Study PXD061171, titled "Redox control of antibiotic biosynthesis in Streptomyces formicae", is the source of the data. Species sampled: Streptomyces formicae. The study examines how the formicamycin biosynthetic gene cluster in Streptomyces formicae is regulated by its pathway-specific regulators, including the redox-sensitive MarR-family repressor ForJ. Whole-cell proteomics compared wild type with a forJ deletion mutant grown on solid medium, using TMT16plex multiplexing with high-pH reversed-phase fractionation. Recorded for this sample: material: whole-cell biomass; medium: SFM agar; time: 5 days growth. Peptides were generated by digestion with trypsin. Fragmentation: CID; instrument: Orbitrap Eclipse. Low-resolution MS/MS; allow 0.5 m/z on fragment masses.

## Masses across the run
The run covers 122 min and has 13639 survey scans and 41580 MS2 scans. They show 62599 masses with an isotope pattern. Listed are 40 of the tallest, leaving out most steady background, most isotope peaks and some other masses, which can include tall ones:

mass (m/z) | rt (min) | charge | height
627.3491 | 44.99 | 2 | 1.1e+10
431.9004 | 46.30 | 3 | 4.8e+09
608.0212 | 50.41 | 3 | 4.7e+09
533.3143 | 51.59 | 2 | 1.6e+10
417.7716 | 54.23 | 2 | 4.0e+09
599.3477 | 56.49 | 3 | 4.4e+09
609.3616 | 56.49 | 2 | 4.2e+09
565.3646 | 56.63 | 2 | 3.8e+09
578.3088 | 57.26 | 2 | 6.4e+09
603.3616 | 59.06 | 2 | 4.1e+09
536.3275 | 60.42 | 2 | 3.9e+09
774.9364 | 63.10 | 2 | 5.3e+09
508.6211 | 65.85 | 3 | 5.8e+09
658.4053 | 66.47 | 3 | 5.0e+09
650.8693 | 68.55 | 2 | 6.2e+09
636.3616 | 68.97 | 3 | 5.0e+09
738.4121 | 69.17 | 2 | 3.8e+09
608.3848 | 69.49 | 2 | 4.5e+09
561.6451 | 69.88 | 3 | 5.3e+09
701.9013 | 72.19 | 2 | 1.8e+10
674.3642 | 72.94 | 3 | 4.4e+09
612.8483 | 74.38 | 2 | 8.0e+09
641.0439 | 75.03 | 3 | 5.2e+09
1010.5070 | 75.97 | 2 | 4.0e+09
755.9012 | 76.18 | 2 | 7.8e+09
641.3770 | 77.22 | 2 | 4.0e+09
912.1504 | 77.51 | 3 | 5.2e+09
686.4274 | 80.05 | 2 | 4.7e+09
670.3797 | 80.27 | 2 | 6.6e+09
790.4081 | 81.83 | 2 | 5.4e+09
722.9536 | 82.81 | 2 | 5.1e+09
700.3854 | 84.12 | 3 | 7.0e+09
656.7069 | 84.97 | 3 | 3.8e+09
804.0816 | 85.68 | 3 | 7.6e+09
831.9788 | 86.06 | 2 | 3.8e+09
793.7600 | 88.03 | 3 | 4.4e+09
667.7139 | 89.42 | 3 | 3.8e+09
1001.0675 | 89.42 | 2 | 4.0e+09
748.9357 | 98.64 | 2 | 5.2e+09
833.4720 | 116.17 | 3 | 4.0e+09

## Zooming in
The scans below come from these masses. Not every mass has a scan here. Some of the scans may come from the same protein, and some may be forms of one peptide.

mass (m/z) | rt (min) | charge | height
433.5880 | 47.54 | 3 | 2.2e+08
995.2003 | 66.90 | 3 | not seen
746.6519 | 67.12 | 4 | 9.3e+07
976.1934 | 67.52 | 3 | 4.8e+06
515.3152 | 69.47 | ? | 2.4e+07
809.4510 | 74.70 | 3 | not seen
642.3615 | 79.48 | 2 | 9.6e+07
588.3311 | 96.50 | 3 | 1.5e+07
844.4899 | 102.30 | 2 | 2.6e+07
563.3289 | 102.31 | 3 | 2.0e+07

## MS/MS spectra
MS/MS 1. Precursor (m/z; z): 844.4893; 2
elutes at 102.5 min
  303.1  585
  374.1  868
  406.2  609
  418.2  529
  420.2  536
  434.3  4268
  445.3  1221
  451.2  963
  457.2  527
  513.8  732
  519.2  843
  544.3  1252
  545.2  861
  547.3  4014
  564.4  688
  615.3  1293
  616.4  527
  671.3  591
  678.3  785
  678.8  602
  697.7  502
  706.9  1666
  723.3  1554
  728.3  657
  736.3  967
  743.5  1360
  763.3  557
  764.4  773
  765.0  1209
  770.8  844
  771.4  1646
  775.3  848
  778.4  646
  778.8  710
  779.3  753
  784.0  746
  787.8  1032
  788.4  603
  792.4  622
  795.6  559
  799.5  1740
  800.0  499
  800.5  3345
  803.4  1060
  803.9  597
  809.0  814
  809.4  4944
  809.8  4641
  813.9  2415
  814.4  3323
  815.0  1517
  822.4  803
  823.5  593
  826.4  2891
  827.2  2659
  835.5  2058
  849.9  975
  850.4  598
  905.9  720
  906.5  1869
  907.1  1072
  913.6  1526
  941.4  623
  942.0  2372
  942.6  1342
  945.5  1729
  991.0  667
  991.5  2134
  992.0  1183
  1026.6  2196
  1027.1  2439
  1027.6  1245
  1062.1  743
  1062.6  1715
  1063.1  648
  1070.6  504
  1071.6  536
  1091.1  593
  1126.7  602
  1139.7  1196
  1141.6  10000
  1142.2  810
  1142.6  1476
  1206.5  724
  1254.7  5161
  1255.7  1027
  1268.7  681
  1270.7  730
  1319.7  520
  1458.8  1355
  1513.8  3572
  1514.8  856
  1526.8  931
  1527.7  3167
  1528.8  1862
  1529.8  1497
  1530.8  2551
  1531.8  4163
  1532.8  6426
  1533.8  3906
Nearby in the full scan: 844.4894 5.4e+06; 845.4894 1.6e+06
Likeliest peptide: [TMTpro]-ELPVGLLLMAGDR [99%]
From: N-carbamoylputrescine amidase (KY5_6137c, A0A291QI86)
Labelled peaks:
- y11, 1141.6
- y12, 1254.7
- b1, 434.3
- b2, 547.3
- b12, 1513.8
- b5, 800.5
- b7, 1026.6
- precursor-H2O²⁺, 835.5
- y9, 945.5
- b6, 913.6
- b4, 743.5
- b8, 1139.7
- y12 isotope, 1255.7
- b12 isotope, 1514.8
- y7, 775.3
- a2, 519.2
- b9, 1270.7
- a1, 406.2
- y4, 418.2

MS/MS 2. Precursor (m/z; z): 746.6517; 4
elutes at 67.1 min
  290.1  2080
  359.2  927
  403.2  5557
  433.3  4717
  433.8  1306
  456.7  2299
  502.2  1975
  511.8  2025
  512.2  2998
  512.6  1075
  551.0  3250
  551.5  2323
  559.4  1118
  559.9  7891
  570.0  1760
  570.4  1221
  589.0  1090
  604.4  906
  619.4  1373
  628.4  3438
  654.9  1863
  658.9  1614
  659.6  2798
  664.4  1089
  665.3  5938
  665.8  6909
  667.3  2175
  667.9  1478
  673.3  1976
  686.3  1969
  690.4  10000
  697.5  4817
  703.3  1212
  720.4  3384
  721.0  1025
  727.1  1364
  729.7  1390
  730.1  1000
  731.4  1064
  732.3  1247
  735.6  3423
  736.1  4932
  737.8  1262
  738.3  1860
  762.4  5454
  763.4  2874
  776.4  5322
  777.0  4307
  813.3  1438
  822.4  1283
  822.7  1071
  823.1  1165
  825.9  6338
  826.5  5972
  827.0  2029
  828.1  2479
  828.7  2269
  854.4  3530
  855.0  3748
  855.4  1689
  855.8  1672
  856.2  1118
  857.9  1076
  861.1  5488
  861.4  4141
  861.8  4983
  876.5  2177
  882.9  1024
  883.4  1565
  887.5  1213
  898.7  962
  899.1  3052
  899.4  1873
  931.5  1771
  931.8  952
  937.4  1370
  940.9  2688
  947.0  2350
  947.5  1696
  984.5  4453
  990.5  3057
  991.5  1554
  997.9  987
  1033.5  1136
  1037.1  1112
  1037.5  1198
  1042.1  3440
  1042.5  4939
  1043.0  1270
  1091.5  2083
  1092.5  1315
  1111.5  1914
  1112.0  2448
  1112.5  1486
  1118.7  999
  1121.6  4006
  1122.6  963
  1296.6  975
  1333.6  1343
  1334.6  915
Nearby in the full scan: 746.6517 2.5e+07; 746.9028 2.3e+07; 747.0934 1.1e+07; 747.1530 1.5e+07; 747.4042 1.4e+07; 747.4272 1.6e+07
Likeliest peptide: [TMTpro]-GAK[TMTpro]PTSGWSAVGGQTNNPYVLDR [99%]
From: N-carbamoylputrescine amidase (KY5_6137c, A0A291QI86)
Labelled peaks:
- b11²⁺, 825.9
- y5, 665.3
- y3, 403.2
- y6, 762.4
- b10²⁺, 776.4
- b8²⁺, 697.5
- b2, 433.3
- b12²⁺, 854.4
- y8, 990.5
- y6 isotope, 763.4
- b14²⁺, 947.0
- y7, 876.5
- y12²⁺, 667.3
- y9, 1091.5
- y2, 290.1
- y4, 502.2
- y8 isotope, 991.5
- y12, 1333.6
- y9 isotope, 1092.5
- y12 isotope, 1334.6
- b7²⁺, 604.4

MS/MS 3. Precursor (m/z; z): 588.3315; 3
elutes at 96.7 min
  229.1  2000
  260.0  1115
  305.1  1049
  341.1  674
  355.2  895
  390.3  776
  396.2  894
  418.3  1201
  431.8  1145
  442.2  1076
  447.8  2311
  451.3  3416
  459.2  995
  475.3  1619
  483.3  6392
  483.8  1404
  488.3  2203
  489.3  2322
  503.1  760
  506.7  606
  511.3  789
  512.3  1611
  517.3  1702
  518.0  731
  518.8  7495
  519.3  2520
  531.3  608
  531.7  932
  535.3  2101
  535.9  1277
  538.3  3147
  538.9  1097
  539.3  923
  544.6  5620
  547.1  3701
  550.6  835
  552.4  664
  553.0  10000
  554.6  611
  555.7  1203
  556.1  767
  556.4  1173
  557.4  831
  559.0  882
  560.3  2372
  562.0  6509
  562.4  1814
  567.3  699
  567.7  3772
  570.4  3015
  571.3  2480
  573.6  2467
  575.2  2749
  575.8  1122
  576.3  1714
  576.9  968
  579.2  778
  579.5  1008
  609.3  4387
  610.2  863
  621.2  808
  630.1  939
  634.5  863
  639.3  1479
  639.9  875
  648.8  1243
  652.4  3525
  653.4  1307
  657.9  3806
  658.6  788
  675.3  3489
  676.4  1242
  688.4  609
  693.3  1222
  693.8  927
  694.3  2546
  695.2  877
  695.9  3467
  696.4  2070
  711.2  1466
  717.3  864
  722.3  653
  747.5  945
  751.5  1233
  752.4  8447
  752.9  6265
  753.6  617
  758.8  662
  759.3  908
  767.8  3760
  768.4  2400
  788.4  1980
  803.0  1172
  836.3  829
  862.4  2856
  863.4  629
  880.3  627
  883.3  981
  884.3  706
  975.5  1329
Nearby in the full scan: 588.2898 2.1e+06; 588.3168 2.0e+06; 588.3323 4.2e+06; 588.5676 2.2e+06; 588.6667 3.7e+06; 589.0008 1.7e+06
Likeliest peptide: [TMTpro]-LEFPALLSEFHR [99%]
From: N-carbamoylputrescine amidase (KY5_6137c, A0A291QI86)
Labelled peaks:
- b7²⁺, 544.6
- y10²⁺, 609.3
- b2, 547.1
- y5, 675.3
- y7²⁺, 451.3
- b5, 862.4
- b3, 694.3
- a2, 519.3
- b6²⁺, 488.3
- y9²⁺, 535.3
- y6, 788.4
- b6, 975.5
- b1, 418.3
- y3, 459.2
- b3 isotope, 695.2
- a1, 390.3
- b5 isotope, 863.4

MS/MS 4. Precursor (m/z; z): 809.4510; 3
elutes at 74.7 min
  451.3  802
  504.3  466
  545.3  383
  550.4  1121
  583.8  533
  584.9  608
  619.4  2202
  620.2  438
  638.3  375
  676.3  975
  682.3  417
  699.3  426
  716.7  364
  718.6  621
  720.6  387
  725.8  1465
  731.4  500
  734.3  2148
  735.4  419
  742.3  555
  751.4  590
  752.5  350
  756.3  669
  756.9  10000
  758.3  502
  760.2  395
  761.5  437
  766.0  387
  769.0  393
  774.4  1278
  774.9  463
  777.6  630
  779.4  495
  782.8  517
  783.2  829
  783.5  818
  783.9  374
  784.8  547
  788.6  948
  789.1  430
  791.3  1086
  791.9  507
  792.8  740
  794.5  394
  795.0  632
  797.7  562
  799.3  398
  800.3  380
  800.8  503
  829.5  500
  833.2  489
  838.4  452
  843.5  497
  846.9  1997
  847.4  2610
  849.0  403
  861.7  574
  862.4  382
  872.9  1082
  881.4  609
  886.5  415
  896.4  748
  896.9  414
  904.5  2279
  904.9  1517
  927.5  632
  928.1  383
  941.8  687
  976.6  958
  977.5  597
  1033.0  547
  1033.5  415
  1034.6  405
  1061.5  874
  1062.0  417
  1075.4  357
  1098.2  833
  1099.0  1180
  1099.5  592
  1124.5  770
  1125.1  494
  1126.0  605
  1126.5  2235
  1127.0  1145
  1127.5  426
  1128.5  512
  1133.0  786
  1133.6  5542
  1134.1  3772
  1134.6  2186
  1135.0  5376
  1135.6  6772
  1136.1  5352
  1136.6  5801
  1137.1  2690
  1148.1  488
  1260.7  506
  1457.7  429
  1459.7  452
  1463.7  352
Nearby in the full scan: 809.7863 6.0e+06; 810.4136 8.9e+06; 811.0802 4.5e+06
Likeliest peptide: [TMTpro]-GAADDK[TMTpro]GQVFFHTLGVR [99%]
From: Acetylornithine deacetylase/Succinyl-diaminopimelate desuccinylase-related deacylase (KY5_5305, A0A291QFT8)
Labelled peaks:
- y12²⁺, 847.4
- y13²⁺, 904.5
- b16²⁺, 1126.5
- b4, 619.4
- b5, 734.3
- b9²⁺, 725.8
- b11²⁺, 872.9
- b8²⁺, 676.3
- y8, 976.6
- y8 isotope, 977.5
- y11, 1260.7
- y7, 829.5
- b3, 504.3
- b4 isotope, 620.2
- b5 isotope, 735.4
- y5, 545.3

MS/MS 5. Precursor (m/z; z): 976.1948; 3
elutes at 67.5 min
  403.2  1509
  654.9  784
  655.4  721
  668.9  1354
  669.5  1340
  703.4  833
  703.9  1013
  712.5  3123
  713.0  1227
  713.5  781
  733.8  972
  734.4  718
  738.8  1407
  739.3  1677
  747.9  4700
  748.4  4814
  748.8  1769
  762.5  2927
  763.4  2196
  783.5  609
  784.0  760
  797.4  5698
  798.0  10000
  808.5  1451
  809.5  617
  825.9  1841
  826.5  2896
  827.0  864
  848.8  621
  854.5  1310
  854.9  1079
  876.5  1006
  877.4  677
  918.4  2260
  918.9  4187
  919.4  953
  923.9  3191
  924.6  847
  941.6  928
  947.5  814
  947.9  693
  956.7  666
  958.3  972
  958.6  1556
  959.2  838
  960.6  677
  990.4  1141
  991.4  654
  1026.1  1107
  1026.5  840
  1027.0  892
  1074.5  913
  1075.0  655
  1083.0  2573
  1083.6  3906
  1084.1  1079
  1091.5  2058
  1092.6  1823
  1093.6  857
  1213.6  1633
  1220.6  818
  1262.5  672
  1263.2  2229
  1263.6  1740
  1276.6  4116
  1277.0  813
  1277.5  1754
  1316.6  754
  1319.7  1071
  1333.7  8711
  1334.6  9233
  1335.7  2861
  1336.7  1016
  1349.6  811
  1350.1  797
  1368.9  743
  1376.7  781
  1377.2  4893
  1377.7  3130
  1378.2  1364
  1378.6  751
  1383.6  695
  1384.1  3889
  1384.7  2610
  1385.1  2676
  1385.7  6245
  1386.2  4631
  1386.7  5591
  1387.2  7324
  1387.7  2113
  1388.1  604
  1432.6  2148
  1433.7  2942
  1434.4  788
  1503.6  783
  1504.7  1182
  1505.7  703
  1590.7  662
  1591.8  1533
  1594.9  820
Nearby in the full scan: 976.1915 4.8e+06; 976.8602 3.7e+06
Against scan 2, this peptide measures about 57.02 Da lighter. Shared peaks include scan 2's y3, y6, y7, y8, y9 and y12. Shifted by that mass, divided by the ion's charge: that scan's b8²⁺ to 668.9 (b7²⁺ here), b10²⁺ to 748.4 (b9²⁺ here), b11²⁺ to 797.4 (b10²⁺ here), b14²⁺ to 918.9 (b13²⁺ here).
Likeliest peptide: [TMTpro]-AK[TMTpro]PTSGWSAVGGQTNNPYVLDR [99%]
From: N-carbamoylputrescine amidase (KY5_6137c, A0A291QI86)
Labelled peaks:
- y12, 1333.7
- b10²⁺, 797.4
- b21²⁺, 1377.2
- b9²⁺, 748.4
- b13²⁺, 918.9
- y11, 1276.6
- b8²⁺, 712.5
- y6, 762.5
- b11²⁺, 826.5
- b16²⁺, 1083.0
- b19²⁺, 1263.2
- y13, 1432.6
- y9, 1091.5
- b18²⁺, 1213.6
- y3, 403.2
- b2, 808.5
- b7²⁺, 668.9
- b12²⁺, 854.5
- y8, 990.4
- b15²⁺, 1026.1
- b20²⁺ or b7-NH3, 1319.7
- y7, 876.5
- y14, 1503.6
- y12-NH3, 1316.6
- y7 isotope, 877.4
- y15, 1590.7
- y8 isotope, 991.4
- b2 isotope, 809.5

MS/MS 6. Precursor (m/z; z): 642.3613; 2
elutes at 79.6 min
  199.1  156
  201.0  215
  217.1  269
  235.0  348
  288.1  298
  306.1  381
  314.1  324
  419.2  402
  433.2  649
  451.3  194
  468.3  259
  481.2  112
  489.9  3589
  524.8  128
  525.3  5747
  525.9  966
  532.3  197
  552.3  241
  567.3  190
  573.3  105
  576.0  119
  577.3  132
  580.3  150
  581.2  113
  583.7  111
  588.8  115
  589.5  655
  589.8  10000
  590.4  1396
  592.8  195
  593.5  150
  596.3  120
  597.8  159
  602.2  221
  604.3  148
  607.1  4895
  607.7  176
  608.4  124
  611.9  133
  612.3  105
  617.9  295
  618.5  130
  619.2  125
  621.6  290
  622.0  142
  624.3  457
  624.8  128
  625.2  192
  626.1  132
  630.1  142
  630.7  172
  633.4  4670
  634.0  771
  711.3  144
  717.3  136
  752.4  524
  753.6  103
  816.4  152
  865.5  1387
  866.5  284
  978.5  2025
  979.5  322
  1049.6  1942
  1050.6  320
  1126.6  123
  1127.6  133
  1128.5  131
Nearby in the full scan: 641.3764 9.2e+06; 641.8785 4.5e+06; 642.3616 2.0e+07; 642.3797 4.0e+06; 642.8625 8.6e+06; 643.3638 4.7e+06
Likeliest peptide: [TMTpro]-YVGQILAES [99%]
From: Heat-inducible transcription repressor HrcA (hrcA, A0ABY3WR41)
Labelled peaks:
- precursor-H2O²⁺, 633.4
- b6, 978.5
- b7, 1049.6
- b5, 865.5
- b4, 752.4
- b3, 624.3
- y4, 419.2
- y3, 306.1
- y2, 235.0
- b6 isotope, 979.5
- b7 isotope, 1050.6
- y3-H2O, 288.1
- b5 isotope, 866.5
- y2-H2O, 217.1
- b1, 468.3

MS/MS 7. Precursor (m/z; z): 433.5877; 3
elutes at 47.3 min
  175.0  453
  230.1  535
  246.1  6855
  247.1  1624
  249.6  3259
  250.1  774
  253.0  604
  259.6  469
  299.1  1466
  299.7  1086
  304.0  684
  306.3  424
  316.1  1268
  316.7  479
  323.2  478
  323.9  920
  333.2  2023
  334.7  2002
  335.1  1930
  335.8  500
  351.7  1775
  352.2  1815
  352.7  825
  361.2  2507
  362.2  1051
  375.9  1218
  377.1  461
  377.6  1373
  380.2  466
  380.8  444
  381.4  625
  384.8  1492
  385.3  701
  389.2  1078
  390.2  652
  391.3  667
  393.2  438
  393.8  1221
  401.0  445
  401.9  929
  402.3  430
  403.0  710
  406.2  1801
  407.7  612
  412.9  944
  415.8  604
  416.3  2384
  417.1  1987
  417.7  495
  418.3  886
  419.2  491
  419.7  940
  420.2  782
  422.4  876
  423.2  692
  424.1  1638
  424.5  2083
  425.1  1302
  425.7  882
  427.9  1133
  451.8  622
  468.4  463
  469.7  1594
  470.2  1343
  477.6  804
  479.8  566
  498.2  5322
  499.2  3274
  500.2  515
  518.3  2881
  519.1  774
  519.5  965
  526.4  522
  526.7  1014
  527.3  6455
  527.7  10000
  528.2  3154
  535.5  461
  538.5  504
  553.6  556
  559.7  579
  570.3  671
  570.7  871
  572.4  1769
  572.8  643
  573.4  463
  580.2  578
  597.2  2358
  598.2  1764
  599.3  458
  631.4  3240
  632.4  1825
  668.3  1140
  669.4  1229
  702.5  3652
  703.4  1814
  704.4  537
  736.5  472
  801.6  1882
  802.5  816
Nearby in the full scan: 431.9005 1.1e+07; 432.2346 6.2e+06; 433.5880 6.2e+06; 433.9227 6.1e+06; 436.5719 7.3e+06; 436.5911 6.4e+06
Likeliest peptide: [TMTpro]-GVGLAVHDAR [99%]
From: Salicylate hydroxylase (KY5_6593c, A0A291QIS9)
Labelled peaks:
- b8²⁺, 527.7
- y2, 246.1
- y4, 498.2
- b5, 702.5
- y4²⁺, 249.6
- b4, 631.4
- b3, 518.3
- y3, 361.2
- y5, 597.2
- y6²⁺, 334.7
- b6, 801.6
- b5 isotope, 703.4
- b5²⁺, 351.7
- b7²⁺ or y9²⁺, 469.7
- y5²⁺, 299.1
- y6, 668.3
- y8²⁺, 419.7
- b6 isotope, 802.5
- b3 isotope, 519.1
- y7²⁺, 391.3
- y1, 175.0

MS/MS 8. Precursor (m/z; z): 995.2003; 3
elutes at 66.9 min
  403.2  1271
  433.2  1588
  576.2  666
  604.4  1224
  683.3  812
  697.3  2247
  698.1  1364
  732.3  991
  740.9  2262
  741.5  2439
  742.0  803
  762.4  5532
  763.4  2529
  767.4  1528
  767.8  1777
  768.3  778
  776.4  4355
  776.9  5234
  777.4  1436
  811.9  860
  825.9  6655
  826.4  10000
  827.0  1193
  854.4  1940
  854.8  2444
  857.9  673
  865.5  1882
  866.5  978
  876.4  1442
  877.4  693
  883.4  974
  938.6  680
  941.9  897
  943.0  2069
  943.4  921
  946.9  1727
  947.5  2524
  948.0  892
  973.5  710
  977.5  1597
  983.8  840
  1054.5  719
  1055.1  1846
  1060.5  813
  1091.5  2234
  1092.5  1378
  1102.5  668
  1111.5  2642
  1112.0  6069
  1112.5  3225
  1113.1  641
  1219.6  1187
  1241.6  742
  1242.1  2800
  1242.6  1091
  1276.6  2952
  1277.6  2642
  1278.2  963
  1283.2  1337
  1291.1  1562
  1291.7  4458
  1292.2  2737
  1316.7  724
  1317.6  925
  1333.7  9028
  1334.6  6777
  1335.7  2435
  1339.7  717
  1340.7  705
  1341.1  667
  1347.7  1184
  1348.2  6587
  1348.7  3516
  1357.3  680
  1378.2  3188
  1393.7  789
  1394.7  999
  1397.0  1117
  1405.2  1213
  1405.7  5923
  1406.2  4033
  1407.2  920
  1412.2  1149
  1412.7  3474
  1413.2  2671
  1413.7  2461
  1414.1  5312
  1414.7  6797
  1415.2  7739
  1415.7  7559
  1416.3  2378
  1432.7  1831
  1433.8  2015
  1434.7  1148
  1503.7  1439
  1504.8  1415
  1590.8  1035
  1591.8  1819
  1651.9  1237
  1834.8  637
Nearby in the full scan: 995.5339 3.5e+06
The same neutral mass as scan 2, in a different charge state and at about the same time. The peaks in common include that scan's b7²⁺, b10²⁺, b12²⁺, y3, y6, y7, y9 and y12.
Likeliest peptide: [TMTpro]-GAK[TMTpro]PTSGWSAVGGQTNNPYVLDR [99%]
From: N-carbamoylputrescine amidase (KY5_6137c, A0A291QI86)
Labelled peaks:
- b11²⁺, 826.4
- y12, 1333.7
- y12 isotope, 1334.6
- b21²⁺, 1348.2
- b17²⁺, 1112.0
- b22²⁺, 1405.7
- y6, 762.4
- b10²⁺, 776.9
- b20²⁺, 1291.7
- y11 or y21²⁺, 1276.6
- b19²⁺, 1242.1
- y6 isotope, 763.4
- b14²⁺, 947.5
- b12²⁺, 854.8
- b9²⁺, 740.9
- y9, 1091.5
- y13 isotope, 1433.8
- b3, 865.5
- b16²⁺, 1055.1
- y13, 1432.7
- b2 or b3²⁺, 433.2
- y7, 876.4
- y14, 1503.7
- y14 isotope, 1504.8
- y9 isotope, 1092.5
- y3, 403.2
- b7²⁺, 604.4
- y10, 1219.6
- y15, 1590.8
- b3 isotope, 866.5
- b13²⁺, 883.4
- y20²⁺, 1060.5
- b8, 1393.7
- y12-NH3, 1316.7
- y8-NH3, 973.5
- y7 isotope, 877.4
- b17-H2O²⁺, 1102.5
- b6²⁺, 576.2

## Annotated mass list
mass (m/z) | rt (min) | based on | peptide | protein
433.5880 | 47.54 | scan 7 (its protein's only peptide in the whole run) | [TMTpro]-GVGLAVHDAR | Salicylate hydroxylase (A0A291QIS9) (rests on one peptide)
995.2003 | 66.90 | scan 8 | [TMTpro]-GAK[TMTpro]PTSGWSAVGGQTNNPYVLDR | N-carbamoylputrescine amidase (A0A291QI86)
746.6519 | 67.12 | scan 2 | [TMTpro]-GAK[TMTpro]PTSGWSAVGGQTNNPYVLDR | N-carbamoylputrescine amidase (A0A291QI86)
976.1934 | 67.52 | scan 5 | [TMTpro]-AK[TMTpro]PTSGWSAVGGQTNNPYVLDR | N-carbamoylputrescine amidase (A0A291QI86)
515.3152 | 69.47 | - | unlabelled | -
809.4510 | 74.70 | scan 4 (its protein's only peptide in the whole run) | [TMTpro]-GAADDK[TMTpro]GQVFFHTLGVR | Acetylornithine deacetylase/Succinyl-diaminopimelate desuccinylase-related deacylase (A0A291QFT8) (rests on one peptide)
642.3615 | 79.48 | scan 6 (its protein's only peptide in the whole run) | [TMTpro]-YVGQILAES | hrcA (rests on one peptide)
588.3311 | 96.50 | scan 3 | [TMTpro]-LEFPALLSEFHR | N-carbamoylputrescine amidase (A0A291QI86)
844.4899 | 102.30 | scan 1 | [TMTpro]-ELPVGLLLMAGDR | N-carbamoylputrescine amidase (A0A291QI86)
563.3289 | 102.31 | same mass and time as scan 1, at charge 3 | [TMTpro]-ELPVGLLLMAGDR | N-carbamoylputrescine amidase (A0A291QI86)

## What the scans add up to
- Scans 1, 2, 3, 5 and 8: 4 peptides of N-carbamoylputrescine amidase (KY5_6137c, A0A291QI86). These scans cover residues 117-139, 285-296 and 419-431 of its 464 residues.